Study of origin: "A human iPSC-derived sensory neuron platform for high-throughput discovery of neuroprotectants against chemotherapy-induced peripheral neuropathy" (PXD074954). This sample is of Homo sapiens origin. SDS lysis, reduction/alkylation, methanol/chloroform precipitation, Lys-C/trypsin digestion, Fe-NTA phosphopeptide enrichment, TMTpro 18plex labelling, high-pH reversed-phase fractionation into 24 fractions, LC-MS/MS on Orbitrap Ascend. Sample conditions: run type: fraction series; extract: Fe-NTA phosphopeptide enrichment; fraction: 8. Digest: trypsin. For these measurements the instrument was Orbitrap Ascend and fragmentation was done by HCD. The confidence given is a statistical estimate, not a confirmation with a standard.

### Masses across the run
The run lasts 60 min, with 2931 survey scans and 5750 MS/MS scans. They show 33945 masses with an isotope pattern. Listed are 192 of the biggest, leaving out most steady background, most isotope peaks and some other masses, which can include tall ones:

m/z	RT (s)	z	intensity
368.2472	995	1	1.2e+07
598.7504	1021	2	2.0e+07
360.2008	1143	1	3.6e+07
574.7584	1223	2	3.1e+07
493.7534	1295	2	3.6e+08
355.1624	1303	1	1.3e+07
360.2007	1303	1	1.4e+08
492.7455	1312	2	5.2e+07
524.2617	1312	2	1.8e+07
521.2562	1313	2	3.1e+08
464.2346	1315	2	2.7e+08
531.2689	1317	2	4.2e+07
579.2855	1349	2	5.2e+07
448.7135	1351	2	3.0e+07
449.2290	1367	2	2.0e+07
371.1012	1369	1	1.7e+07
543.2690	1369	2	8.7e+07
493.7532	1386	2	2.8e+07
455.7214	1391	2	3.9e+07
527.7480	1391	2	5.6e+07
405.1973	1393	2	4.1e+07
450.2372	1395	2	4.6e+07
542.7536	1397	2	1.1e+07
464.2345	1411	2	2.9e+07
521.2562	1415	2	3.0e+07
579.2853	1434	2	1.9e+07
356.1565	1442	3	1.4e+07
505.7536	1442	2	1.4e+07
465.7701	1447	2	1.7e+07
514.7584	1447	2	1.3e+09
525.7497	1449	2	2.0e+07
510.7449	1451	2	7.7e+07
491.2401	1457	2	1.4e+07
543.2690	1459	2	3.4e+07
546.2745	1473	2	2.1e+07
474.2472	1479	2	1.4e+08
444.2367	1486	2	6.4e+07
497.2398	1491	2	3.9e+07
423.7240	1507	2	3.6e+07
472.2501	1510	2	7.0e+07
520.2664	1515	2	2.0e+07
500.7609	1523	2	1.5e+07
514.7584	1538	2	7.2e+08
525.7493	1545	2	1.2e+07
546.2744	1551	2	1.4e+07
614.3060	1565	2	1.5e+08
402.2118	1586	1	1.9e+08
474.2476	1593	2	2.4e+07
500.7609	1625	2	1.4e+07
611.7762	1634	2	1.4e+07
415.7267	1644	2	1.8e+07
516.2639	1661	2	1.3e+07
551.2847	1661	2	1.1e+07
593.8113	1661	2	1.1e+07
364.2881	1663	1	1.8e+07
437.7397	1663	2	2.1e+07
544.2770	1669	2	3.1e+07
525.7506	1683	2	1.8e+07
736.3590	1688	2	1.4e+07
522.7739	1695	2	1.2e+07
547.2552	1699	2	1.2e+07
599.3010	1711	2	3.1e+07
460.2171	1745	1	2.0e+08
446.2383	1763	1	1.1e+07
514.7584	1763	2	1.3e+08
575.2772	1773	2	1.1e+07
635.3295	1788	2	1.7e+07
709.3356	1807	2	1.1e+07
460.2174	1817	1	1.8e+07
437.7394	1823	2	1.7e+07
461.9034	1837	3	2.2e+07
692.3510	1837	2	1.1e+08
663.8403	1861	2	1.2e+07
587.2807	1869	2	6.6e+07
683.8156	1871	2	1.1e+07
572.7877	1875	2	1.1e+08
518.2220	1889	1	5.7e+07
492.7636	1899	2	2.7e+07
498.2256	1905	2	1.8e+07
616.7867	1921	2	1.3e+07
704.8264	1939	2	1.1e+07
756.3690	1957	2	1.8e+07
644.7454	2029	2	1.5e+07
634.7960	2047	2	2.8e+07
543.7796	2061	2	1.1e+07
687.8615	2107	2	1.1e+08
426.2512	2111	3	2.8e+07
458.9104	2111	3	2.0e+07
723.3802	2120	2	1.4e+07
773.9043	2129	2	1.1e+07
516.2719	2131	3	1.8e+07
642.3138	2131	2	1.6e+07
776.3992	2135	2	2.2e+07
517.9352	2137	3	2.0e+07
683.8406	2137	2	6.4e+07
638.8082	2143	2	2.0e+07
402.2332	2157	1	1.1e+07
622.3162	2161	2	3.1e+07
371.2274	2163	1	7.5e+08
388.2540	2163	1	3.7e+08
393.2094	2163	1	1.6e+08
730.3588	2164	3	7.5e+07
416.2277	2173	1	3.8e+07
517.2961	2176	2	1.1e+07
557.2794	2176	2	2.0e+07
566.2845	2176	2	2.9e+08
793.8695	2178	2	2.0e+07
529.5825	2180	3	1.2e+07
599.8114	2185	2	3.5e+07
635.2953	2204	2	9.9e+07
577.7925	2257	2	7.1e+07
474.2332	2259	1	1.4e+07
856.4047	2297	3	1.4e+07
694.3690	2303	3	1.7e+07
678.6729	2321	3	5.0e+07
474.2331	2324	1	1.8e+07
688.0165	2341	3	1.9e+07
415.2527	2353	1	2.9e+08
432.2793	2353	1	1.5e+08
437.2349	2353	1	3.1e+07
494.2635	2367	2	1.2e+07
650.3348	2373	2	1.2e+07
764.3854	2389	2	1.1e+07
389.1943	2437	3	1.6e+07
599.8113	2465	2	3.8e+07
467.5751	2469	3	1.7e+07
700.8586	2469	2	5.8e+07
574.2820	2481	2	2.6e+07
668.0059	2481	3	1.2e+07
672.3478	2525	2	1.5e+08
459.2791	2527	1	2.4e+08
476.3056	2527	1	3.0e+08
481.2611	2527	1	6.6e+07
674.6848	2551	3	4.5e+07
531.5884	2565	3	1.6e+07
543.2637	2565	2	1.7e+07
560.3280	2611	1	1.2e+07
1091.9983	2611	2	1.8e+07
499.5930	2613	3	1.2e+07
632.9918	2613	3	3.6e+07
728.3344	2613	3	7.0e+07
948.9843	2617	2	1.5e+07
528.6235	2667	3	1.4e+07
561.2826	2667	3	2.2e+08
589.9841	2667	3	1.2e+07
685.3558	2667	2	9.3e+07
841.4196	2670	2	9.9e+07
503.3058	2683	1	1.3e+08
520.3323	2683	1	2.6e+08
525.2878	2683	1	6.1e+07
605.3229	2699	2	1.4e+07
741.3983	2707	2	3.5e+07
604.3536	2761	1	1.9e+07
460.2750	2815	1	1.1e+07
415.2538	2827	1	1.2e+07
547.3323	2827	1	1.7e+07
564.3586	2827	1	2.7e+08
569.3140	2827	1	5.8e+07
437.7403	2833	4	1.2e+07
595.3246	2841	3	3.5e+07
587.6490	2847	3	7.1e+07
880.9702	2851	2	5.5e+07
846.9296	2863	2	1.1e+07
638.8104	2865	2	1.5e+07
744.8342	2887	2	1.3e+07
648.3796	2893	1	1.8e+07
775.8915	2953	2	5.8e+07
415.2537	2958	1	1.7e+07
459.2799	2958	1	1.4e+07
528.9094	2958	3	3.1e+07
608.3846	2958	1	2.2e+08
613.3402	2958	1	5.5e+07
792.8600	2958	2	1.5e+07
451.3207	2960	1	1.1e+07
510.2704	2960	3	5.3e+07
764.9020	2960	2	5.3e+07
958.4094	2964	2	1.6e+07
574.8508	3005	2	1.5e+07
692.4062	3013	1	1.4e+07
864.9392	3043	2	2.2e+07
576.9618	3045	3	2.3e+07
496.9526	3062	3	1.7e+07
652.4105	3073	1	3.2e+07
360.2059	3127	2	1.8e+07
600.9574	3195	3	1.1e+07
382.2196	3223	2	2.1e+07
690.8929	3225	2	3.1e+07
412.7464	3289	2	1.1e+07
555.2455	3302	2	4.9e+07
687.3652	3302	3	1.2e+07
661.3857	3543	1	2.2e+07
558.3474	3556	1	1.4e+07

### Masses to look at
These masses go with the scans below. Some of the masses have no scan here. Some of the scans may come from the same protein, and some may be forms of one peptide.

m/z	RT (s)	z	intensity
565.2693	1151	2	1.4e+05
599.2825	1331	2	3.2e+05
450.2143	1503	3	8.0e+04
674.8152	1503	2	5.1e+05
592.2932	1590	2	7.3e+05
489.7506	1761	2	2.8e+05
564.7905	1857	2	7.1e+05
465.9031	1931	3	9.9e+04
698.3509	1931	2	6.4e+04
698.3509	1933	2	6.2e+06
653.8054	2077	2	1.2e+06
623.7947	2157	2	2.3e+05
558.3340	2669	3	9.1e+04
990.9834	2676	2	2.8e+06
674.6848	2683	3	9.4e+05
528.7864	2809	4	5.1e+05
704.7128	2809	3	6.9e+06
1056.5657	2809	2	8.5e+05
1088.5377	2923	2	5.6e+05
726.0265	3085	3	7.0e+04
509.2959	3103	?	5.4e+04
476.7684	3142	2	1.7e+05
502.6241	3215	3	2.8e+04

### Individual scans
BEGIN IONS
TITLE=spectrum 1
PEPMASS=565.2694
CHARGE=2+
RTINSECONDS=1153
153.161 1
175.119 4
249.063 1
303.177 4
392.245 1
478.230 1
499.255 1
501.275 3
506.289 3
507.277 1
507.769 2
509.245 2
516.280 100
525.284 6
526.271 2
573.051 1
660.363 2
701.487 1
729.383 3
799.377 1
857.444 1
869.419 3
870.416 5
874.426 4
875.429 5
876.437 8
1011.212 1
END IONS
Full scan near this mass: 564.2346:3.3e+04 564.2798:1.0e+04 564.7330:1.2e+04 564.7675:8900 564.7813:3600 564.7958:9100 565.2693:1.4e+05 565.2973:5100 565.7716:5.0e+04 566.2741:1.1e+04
Ions assigned:
  175.119 y1
  303.177 y2
  392.245 b1
  506.289 b2
  660.363 b4
  526.271 y5-H3PO4
  729.383 b5-H3PO4
  857.444 b6-H3PO4
  516.280 parent-H3PO4++
Proposed peptide: [TMTpro]-SNPGS[Phospho]QR
Probability: 99%

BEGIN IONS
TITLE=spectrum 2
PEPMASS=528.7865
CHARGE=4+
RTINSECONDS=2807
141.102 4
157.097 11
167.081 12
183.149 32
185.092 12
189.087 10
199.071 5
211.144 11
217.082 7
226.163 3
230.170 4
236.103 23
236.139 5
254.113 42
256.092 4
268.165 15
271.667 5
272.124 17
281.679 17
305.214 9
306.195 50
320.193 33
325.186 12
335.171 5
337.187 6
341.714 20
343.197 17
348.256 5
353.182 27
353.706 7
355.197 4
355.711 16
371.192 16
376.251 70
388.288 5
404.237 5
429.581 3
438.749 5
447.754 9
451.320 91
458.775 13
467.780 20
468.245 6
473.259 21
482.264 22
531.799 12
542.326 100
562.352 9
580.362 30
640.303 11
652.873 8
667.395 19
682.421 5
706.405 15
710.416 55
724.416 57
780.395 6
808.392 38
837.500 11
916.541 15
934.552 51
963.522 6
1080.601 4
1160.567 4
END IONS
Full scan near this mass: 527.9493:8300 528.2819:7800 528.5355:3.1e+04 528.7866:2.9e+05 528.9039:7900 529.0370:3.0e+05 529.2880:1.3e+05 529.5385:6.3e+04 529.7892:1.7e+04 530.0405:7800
Ions assigned:
  451.320 y1
  226.163 y1++
  580.362 y2
  667.395 y3
  724.416 y4
  837.500 y5
  934.552 y6
  467.780 y6++
  652.873 y10++
  376.251 b1
  640.303 b3
  808.392 b5
  562.352 y2-H2O
  281.679 y2-H2O++
  706.405 y4-H2O
  353.706 y4-H2O++
  916.541 y6-H2O
  458.775 y6-H2O++
  542.326 b3-H3PO4
  710.416 b5-H3PO4
  1080.601 b9-H3PO4
  1160.567 b9-H2O
  348.256 a1
  780.395 a5
  157.097 internal PS-CO
  167.081 internal PS-H2O
  183.149 internal PL-CO
  185.092 internal PS
  189.087 internal SE-CO
  199.071 internal SE-H2O
  211.144 internal PL
  217.082 internal SE
  254.113 internal PSS-H2O
  268.165 internal PLG
  272.124 internal PSS
  353.182 internal PAPS
  355.197 internal PLGS
  371.192 internal PSSV
  468.245 internal PSSVP
  305.214 whole tag
Proposed peptide: [TMTpro]-APS[Phospho]PAPSSVPLGSEK[TMTpro]
Probability: 99%

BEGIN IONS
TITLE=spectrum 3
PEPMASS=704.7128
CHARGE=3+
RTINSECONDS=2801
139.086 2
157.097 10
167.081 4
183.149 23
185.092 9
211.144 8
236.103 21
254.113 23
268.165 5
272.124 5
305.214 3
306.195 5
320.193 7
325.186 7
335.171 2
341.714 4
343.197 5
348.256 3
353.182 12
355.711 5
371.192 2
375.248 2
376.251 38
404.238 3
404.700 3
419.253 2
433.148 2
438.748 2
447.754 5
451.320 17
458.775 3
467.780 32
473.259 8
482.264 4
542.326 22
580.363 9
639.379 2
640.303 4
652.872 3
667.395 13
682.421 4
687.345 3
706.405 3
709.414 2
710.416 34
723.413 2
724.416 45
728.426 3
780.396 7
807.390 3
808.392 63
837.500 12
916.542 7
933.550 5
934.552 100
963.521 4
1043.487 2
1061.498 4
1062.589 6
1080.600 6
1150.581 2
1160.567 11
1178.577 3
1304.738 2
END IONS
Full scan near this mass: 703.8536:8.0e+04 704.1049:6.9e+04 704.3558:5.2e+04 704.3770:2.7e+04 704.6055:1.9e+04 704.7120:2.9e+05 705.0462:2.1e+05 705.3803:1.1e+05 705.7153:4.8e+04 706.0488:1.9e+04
Same neutral mass as scan 2, at another charge and at about the same time. The peaks in common include that scan's y1, y2, y3, y4, y5, y6, y6++ and y10++.
Ions assigned:
  451.320 y1
  580.363 y2
  667.395 y3
  724.416 y4
  837.500 y5
  419.253 y5++
  934.552 y6
  467.780 y6++
  1304.738 y10
  652.872 y10++
  376.251 b1
  640.303 b3
  808.392 b5
  1178.577 b9
  706.405 y4-H2O
  916.542 y6-H2O
  458.775 y6-H2O++
  542.326 b3-H3PO4
  639.379 b4-H3PO4
  710.416 b5-H3PO4
  1061.498 b8-H2O
  1080.600 b9-H3PO4
  1160.567 b9-H2O
  348.256 a1
  780.396 a5
  1150.581 a9
  157.097 internal PS-CO
  167.081 internal PS-H2O
  183.149 internal PL-CO
  185.092 internal PS
  211.144 internal PL
  254.113 internal PSS-H2O
  268.165 internal PLG
  272.124 internal PSS
  353.182 internal PAPS
  371.192 internal PSSV
  433.148 internal PS[Phospho]PA
  305.214 whole tag
Proposed peptide: [TMTpro]-APS[Phospho]PAPSSVPLGSEK[TMTpro]
Probability: 99%

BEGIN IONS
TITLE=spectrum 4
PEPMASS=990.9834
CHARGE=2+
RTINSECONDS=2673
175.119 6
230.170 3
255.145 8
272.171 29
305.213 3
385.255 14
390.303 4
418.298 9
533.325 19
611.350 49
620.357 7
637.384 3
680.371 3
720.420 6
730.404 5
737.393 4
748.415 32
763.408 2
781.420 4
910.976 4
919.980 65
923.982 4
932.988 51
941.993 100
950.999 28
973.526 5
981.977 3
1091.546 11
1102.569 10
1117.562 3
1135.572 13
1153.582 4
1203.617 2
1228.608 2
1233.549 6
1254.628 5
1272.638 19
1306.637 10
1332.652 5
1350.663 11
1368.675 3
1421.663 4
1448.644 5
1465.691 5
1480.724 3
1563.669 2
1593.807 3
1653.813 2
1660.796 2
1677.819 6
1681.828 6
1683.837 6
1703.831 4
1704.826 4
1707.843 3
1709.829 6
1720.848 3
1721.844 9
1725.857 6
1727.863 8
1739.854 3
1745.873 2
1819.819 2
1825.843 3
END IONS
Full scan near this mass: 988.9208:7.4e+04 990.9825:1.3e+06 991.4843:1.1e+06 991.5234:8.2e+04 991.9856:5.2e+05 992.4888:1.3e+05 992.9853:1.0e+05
Ions assigned:
  175.119 y1
  272.171 y2
  385.255 y3
  611.350 y5
  1233.549 y10
  1448.644 y12
  1563.669 y13
  418.298 b1
  533.325 b2
  620.357 b3
  748.415 b4
  973.526 b6
  1102.569 b7
  1203.617 b8
  255.145 y2-NH3
  680.371 y6-H3PO4
  781.420 y7-H3PO4
  1135.572 y10-H3PO4
  1350.663 y12-H3PO4
  1465.691 y13-H3PO4
  730.404 b4-H2O
  1272.638 b9-H3PO4
  390.303 a1
  720.420 a4
  941.993 parent-H3PO4++
  981.977 parent-H2O++
  305.213 whole tag
Proposed peptide: [TMTpro]-LDSQPQETS[Phospho]PELPR
Probability: 99%

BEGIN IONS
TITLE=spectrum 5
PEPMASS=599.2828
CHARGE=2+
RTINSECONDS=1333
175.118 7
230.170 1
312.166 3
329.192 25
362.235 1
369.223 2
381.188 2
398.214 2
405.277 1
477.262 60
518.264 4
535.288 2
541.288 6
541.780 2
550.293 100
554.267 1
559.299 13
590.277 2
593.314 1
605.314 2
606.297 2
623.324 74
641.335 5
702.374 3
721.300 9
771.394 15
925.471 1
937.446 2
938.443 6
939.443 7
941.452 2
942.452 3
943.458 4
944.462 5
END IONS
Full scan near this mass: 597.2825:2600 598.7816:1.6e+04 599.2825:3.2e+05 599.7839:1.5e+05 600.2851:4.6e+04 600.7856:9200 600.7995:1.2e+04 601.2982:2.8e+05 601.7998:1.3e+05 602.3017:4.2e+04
Ions assigned:
  175.118 y1
  329.192 y3
  721.300 y6
  362.235 b1
  477.262 b2
  702.374 b4
  312.166 y3-NH3
  398.214 y4-H3PO4
  623.324 y6-H3PO4
  771.394 b5-H3PO4
  925.471 b7-H3PO4
  550.293 parent-H3PO4++
  590.277 parent-H2O++
Proposed peptide: [TMTpro]-GDPQS[Phospho]PGR
Probability: 99%

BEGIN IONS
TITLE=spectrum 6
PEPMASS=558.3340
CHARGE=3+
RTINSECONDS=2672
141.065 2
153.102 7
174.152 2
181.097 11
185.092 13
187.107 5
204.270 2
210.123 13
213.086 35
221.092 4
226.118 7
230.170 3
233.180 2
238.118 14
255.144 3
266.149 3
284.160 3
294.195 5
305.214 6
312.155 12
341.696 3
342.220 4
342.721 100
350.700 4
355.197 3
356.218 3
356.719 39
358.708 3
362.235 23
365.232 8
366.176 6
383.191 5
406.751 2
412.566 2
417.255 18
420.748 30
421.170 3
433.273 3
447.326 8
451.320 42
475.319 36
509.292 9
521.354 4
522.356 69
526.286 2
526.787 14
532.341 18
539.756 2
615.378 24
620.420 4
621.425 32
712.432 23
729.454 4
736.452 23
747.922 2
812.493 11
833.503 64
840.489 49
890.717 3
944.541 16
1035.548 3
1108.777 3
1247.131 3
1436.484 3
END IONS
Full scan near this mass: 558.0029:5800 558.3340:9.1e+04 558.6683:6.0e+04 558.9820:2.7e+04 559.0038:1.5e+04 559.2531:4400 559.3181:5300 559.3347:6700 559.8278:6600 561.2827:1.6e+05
Ions assigned:
  451.320 y1
  522.356 y2
  621.425 y3
  736.452 y4
  833.503 y5
  417.255 y5++
  362.235 b1
  475.319 b2
  532.341 b3
  615.378 b4
  712.432 b5
  840.489 b6
  944.541 y6-NH3
  1035.548 b8-NH3
  447.326 a2
  812.493 a6
  141.065 internal GT[Dehydrated]
  153.102 internal T[Dehydrated]P-CO
  181.097 internal T[Dehydrated]P
  185.092 internal PD-CO
  213.086 internal PD
  226.118 internal PQ
  238.118 internal GT[Dehydrated]P
  312.155 internal PDV
  366.176 internal GT[Dehydrated]PQ
  383.191 internal PDVA
  305.214 whole tag
Proposed peptide: [TMTpro]-GIGT[Dehydrated]PQPDVAK[TMTpro]
Probability: 90%

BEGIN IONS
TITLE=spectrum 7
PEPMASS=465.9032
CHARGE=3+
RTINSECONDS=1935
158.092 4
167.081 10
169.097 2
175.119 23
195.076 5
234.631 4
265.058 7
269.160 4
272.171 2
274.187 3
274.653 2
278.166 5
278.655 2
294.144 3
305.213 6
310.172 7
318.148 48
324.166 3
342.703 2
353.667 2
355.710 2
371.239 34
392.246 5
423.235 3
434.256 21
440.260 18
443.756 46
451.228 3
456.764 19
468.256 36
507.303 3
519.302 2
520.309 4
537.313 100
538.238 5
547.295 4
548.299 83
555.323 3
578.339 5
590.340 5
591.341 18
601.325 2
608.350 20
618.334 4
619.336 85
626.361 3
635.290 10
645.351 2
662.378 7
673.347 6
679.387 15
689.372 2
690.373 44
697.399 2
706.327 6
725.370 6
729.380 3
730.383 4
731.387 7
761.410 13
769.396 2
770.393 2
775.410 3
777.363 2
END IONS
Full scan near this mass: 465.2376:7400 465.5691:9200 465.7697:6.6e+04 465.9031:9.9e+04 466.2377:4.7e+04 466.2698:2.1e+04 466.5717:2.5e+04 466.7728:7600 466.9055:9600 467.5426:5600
Ions assigned:
  175.119 y1
  274.187 y2
  371.239 y3
  538.238 y4
  635.290 y5
  318.148 y5++
  706.327 y6
  353.667 y6++
  777.363 y7
  434.256 b1
  548.299 b2
  619.336 b3
  690.373 b4
  761.410 b5
  158.092 y1-NH3
  440.260 y4-H3PO4
  537.313 y5-H3PO4
  269.160 y5-H3PO4++
  608.350 y6-H3PO4
  679.387 y7-H3PO4
  601.325 b3-H2O
  673.347 b4-NH3
  520.309 a2
  591.341 a3
  662.378 a4
  169.097 internal AP
  265.058 internal PS[Phospho]
  305.213 whole tag
Proposed peptide: [TMTpro]-ENAAAPS[Phospho]PVR
Probability: 99%

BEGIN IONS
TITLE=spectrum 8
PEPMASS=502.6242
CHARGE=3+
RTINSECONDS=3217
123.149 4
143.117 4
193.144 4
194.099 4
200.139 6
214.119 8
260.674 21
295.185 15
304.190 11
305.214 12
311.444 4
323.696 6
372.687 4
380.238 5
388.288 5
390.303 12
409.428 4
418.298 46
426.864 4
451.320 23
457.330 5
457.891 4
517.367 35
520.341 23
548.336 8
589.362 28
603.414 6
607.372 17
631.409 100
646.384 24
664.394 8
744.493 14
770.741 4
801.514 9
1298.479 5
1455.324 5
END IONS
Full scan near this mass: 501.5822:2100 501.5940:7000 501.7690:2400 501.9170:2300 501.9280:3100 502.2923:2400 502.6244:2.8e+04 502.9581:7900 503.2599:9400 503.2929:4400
Ions assigned:
  451.320 y1
  418.298 b1
  517.367 b2
  631.409 b3
  744.493 b4
  801.514 b5
  520.341 y2-H3PO4
  260.674 y2-H3PO4++
  607.372 y3-H3PO4
  304.190 y3-H3PO4++
  664.394 y4-H3PO4
  372.687 y4-H2O++
  390.303 a1
  603.414 a3
  214.119 internal VN
  305.214 whole tag
Proposed peptide: [TMTpro]-IVNLGSS[Phospho]K[TMTpro]
Probability: 98%

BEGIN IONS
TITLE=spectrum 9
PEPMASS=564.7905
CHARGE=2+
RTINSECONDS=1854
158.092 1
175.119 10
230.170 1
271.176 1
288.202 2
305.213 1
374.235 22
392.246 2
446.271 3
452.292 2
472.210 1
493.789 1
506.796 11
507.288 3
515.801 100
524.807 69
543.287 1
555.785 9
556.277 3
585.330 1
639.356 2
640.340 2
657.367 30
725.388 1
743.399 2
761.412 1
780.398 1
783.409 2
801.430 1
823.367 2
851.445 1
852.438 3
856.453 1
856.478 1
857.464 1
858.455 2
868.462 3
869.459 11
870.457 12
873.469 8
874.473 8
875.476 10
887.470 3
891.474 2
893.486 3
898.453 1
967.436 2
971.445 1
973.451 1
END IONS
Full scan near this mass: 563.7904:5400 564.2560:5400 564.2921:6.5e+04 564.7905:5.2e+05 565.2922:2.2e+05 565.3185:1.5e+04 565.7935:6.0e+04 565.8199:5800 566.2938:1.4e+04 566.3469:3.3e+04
Ions assigned:
  175.119 y1
  288.202 y2
  446.271 y4
  657.367 y6
  472.210 b1
  158.092 y1-NH3
  271.176 y2-NH3
  543.287 y5-NH3
  639.356 y6-H2O
  640.340 y6-NH3
  585.330 b3-H3PO4
  743.399 b5-H3PO4
  823.367 b5-H2O
  856.478 b6-H3PO4
  515.801 parent-H3PO4++
  555.785 parent-H2O++
  556.277 parent-NH3++
  305.213 whole tag
Proposed peptide: [TMTpro]-S[Phospho]PNGTIR
Probability: 99%

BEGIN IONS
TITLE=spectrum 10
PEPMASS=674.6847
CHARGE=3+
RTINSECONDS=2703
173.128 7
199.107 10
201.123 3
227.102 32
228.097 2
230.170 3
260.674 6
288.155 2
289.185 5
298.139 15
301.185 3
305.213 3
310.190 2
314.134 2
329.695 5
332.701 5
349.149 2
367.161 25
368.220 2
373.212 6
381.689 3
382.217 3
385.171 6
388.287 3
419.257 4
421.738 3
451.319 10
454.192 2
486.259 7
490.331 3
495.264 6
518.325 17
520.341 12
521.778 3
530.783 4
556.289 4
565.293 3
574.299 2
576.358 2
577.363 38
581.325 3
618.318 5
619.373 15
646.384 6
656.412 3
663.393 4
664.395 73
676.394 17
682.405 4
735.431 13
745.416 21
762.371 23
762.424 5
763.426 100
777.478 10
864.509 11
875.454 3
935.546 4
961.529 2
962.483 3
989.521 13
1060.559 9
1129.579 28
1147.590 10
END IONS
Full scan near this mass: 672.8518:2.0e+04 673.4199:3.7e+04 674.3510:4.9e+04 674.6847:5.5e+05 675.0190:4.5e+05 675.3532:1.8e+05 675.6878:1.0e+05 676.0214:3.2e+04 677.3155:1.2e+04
Ions assigned:
  451.319 y1
  618.318 y2
  762.371 y4
  381.689 y4++
  875.454 y5
  962.483 y6
  419.257 b2
  518.325 b3
  619.373 b4
  676.394 b5
  763.426 b6
  989.521 b8
  1060.559 b9
  1147.590 b10
  520.341 y2-H3PO4
  260.674 y2-H3PO4++
  577.363 y3-H3PO4
  289.185 y3-H3PO4++
  664.395 y4-H3PO4
  332.701 y4-H3PO4++
  777.478 y5-H3PO4
  864.509 y6-H3PO4
  935.546 y7-H3PO4
  581.325 y9-H3PO4++
  745.416 b6-H2O
  1129.579 b10-H2O
  490.331 a3
  735.431 a6
  961.529 a8
  173.128 internal VT-CO
  199.107 internal PE-CO
  201.123 internal VT
  227.102 internal PE
  288.155 internal SIS
  298.139 internal PEA
  314.134 internal SPE
  385.171 internal SPEA
  305.213 whole tag
Proposed peptide: [TMTpro]-GGVTGSPEASISGS[Phospho]K[TMTpro]
Probability: 99%

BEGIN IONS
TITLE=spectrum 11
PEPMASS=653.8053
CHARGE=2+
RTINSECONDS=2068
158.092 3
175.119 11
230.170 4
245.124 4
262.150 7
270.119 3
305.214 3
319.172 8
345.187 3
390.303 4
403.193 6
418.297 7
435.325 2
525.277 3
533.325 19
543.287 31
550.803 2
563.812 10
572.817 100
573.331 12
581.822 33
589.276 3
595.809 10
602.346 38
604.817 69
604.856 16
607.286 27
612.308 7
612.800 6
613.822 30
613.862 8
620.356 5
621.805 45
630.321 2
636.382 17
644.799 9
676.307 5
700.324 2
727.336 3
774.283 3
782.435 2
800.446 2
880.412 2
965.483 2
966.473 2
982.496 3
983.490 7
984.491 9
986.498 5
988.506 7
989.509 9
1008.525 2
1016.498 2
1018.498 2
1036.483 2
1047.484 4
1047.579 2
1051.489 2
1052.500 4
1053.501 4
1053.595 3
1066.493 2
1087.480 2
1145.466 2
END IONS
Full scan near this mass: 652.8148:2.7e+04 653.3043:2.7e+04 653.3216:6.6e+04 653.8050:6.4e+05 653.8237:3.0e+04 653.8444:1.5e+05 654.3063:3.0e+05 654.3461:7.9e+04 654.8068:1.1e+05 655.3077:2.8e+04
Ions assigned:
  175.119 y1
  262.150 y2
  607.286 y5
  774.283 y6
  418.297 b1
  533.325 b2
  700.324 b3
  158.092 y1-NH3
  245.124 y2-NH3
  345.187 y3-CH4SO
  543.287 y5-CH4SO
  589.276 y5-H2O
  676.307 y6-H3PO4
  602.346 b3-H3PO4
  800.446 b5-H3PO4
  880.412 b5-H2O
  390.303 a1
  604.817 parent-H3PO4++
  621.805 parent-CH4SO++
  644.799 parent-H2O++
  305.214 whole tag
Proposed peptide: [TMTpro]-LDS[Phospho]PTM[Oxidation]SR
Probability: 99%

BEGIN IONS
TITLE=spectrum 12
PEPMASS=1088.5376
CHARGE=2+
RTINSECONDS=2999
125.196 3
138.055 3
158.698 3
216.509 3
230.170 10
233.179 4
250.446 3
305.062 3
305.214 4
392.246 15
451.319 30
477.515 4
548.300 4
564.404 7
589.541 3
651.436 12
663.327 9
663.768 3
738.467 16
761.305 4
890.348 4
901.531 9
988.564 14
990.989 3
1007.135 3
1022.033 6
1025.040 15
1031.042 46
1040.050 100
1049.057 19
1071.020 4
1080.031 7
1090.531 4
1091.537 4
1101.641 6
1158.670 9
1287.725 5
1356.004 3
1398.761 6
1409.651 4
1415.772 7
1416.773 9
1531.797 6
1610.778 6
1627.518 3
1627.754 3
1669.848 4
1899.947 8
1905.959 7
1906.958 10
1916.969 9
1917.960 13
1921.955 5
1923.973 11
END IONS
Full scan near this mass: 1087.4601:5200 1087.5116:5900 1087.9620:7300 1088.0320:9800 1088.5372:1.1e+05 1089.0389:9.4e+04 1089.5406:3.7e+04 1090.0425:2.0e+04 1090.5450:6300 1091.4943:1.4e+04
Ions assigned:
  451.319 y1
  564.404 y2
  651.436 y3
  738.467 y4
  901.531 y5
  988.564 y6
  1101.641 y7
  1158.670 y8
  1415.772 y10
  392.246 b1
  761.305 b4
  890.348 b5
  548.300 b3-H3PO4
  663.327 b4-H3PO4
  1090.531 b8-H3PO4
  1080.031 parent-NH3++
  305.214 whole tag
  1091.537 b8-H3PO4 isotope
  1416.773 y10 isotope
Proposed peptide: [TMTpro]-SSS[Phospho]DEQGLSYSSLK[TMTpro]
Probability: 50%
Alternatives: [TMTpro]-SS[Phospho]SDEQGLSYSSLK[TMTpro] (prob. 45%)
Same sequence; the site is what is uncertain.

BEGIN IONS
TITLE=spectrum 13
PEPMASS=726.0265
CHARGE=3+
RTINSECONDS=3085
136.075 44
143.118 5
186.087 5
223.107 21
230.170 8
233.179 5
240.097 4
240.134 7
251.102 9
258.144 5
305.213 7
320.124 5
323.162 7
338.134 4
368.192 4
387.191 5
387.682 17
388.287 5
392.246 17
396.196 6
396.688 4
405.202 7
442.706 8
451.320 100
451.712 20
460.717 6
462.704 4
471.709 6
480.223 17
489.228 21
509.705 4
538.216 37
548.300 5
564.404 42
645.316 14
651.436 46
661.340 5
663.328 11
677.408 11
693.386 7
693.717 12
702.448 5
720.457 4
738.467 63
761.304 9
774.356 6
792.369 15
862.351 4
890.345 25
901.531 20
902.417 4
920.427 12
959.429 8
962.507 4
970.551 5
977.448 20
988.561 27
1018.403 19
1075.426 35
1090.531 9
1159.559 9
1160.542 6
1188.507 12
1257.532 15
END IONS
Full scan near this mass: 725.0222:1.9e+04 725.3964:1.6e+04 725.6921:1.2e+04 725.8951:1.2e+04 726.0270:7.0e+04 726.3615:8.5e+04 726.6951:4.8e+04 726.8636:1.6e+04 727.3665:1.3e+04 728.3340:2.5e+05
Ions assigned:
  451.320 y1
  564.404 y2
  651.436 y3
  738.467 y4
  901.531 y5
  988.561 y6
  392.246 b1
  761.304 b4
  890.345 b5
  1018.403 b6
  1075.426 b7
  1188.507 b8
  720.457 y4-H2O
  970.551 y6-H2O
  548.300 b3-H3PO4
  663.328 b4-H3PO4
  792.369 b5-H3PO4
  920.427 b6-H3PO4
  977.448 b7-H3PO4
  1090.531 b8-H3PO4
  1257.532 b9-H2O
  862.351 a5
  186.087 internal QG
  223.107 internal SY-CO
  240.134 internal GLS-H2O
  251.102 internal SY
  258.144 internal GLS
  320.124 internal SYS-H2O
  338.134 internal SYS
  136.075 Y immonium
  305.213 whole tag
Proposed peptide: [TMTpro]-SS[Phospho]SDEQGLSYSSLK[TMTpro]
Probability: 50%
Alternatives: [TMTpro]-SSS[Phospho]DEQGLSYSSLK[TMTpro] (prob. 45%)
Same sequence; the site is what is uncertain.

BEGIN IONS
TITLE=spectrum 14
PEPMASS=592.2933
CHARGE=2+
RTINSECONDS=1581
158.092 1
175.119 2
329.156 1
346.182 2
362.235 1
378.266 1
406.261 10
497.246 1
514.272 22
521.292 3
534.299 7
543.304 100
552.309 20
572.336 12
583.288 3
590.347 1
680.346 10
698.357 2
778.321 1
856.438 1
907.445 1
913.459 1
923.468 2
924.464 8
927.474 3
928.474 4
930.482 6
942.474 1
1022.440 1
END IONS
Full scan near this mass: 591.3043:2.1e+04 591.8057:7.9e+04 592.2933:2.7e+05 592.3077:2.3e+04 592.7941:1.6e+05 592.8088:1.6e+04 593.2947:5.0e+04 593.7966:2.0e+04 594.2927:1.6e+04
Ions assigned:
  175.119 y1
  346.182 y4
  514.272 y6
  778.321 y8
  406.261 b1
  158.092 y1-NH3
  329.156 y4-NH3
  497.246 y6-NH3
  680.346 y8-H3PO4
  572.336 b3-H3PO4
  378.266 a1
  543.304 parent-H3PO4++
  583.288 parent-H2O++
Proposed peptide: [TMTpro]-TPS[Phospho]PAGGGR
Probability: 99%

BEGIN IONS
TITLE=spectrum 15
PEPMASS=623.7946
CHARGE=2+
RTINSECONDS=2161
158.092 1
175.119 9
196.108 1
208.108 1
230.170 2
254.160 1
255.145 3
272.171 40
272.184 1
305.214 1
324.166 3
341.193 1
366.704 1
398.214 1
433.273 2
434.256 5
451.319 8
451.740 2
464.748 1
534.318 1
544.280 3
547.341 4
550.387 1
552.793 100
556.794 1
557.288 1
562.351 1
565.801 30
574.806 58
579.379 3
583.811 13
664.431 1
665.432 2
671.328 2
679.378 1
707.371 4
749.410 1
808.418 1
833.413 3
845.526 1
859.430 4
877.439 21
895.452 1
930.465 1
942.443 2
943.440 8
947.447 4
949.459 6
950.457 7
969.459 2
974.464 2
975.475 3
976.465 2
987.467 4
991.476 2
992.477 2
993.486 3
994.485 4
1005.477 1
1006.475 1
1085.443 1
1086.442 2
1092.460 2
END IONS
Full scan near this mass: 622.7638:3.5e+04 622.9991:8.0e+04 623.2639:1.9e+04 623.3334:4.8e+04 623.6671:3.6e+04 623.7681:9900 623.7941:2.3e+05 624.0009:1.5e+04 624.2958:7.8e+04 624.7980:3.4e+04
Ions assigned:
  175.119 y1
  272.171 y2
  434.256 b1
  547.341 b2
  707.371 b3
  808.418 b4
  158.092 y1-NH3
  254.160 y2-H2O
  255.145 y2-NH3
  341.193 y3-H3PO4
  877.439 b5-H3PO4
  679.378 a3
  574.806 parent-H3PO4++
  305.214 whole tag
Proposed peptide: [TMTpro]-ELC[Carbamidomethyl]TS[Phospho]PR
Probability: 99%

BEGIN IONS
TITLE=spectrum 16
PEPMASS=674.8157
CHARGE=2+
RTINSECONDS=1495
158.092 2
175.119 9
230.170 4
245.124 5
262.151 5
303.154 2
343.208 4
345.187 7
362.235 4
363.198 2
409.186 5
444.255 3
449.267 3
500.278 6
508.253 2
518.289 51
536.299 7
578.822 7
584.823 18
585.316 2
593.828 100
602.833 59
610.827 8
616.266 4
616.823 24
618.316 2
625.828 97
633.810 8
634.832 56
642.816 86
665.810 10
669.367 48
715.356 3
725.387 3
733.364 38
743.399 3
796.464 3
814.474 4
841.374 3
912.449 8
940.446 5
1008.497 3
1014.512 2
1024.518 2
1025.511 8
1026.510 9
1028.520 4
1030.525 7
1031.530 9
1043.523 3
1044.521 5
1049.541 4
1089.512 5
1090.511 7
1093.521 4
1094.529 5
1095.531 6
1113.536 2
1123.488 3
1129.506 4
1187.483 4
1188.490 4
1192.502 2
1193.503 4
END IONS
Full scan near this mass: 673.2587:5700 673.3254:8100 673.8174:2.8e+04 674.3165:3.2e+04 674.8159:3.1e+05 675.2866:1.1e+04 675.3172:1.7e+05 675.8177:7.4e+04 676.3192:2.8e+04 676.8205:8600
Ions assigned:
  175.119 y1
  262.151 y2
  409.186 y3
  508.253 y4
  733.364 y6
  362.235 b1
  449.267 b2
  616.266 b3
  841.374 b5
  940.446 b6
  158.092 y1-NH3
  245.124 y2-NH3
  345.187 y3-CH4SO
  444.255 y4-CH4SO
  669.367 y6-CH4SO
  715.356 y6-H2O
  518.289 b3-H3PO4
  743.399 b5-H3PO4
  912.449 a6
  625.828 parent-H3PO4++
  642.816 parent-CH4SO++
  665.810 parent-H2O++
Proposed peptide: [TMTpro]-GSS[Phospho]PQVM[Oxidation]SR
Probability: 99%

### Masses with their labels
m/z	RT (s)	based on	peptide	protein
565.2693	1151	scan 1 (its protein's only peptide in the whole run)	[TMTpro]-SNPGS[Phospho]QR	KIF26B (rests on one peptide)
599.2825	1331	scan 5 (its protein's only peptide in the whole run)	[TMTpro]-GDPQS[Phospho]PGR	NHSL1 (rests on one peptide)
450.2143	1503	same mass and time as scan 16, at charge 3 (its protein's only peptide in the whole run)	[TMTpro]-GSS[Phospho]PQVM[Oxidation]SR	IGSF11 (rests on one peptide)
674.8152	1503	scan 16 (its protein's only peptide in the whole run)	[TMTpro]-GSS[Phospho]PQVM[Oxidation]SR	IGSF11 (rests on one peptide)
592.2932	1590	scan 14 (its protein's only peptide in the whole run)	[TMTpro]-TPS[Phospho]PAGGGR	PLEKHH3 (rests on one peptide)
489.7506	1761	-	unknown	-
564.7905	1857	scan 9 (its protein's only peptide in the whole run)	[TMTpro]-S[Phospho]PNGTIR	IDH2 (or a close relative) (rests on one peptide)
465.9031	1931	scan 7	[TMTpro]-ENAAAPS[Phospho]PVR	PALM
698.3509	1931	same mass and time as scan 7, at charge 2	[TMTpro]-ENAAAPS[Phospho]PVR	PALM
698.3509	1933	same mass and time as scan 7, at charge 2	[TMTpro]-ENAAAPS[Phospho]PVR	PALM
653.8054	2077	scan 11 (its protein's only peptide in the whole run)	[TMTpro]-LDS[Phospho]PTM[Oxidation]SR	SLC9A1 (rests on one peptide)
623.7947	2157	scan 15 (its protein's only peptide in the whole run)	[TMTpro]-ELC[Carbamidomethyl]TS[Phospho]PR	CDR2L (rests on one peptide)
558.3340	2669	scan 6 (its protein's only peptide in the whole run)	[TMTpro]-GIGT[Dehydrated]PQPDVAK[TMTpro]	ZHX2 (rests on one peptide)
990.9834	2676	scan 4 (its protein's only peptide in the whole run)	[TMTpro]-LDSQPQETS[Phospho]PELPR	TRAFD1 (rests on one peptide)
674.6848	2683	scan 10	[TMTpro]-GGVTGSPEASISGS[Phospho]K[TMTpro]	AHNAK
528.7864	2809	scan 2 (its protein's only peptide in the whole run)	[TMTpro]-APS[Phospho]PAPSSVPLGSEK[TMTpro]	ANKRD17 (rests on one peptide)
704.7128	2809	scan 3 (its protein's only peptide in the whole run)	[TMTpro]-APS[Phospho]PAPSSVPLGSEK[TMTpro]	ANKRD17 (rests on one peptide)
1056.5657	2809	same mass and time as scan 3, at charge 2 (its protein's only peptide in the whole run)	[TMTpro]-APS[Phospho]PAPSSVPLGSEK[TMTpro]	ANKRD17 (rests on one peptide)
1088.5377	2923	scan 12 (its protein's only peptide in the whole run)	[TMTpro]-SSS[Phospho]DEQGLSYSSLK[TMTpro] (site uncertain)	IL1RAP (rests on one peptide)
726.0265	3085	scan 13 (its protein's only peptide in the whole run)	[TMTpro]-SS[Phospho]SDEQGLSYSSLK[TMTpro] (site uncertain)	IL1RAP (rests on one peptide)
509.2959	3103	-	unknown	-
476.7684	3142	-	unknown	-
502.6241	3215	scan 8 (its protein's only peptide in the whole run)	[TMTpro]-IVNLGSS[Phospho]K[TMTpro]	PHF5A (rests on one peptide)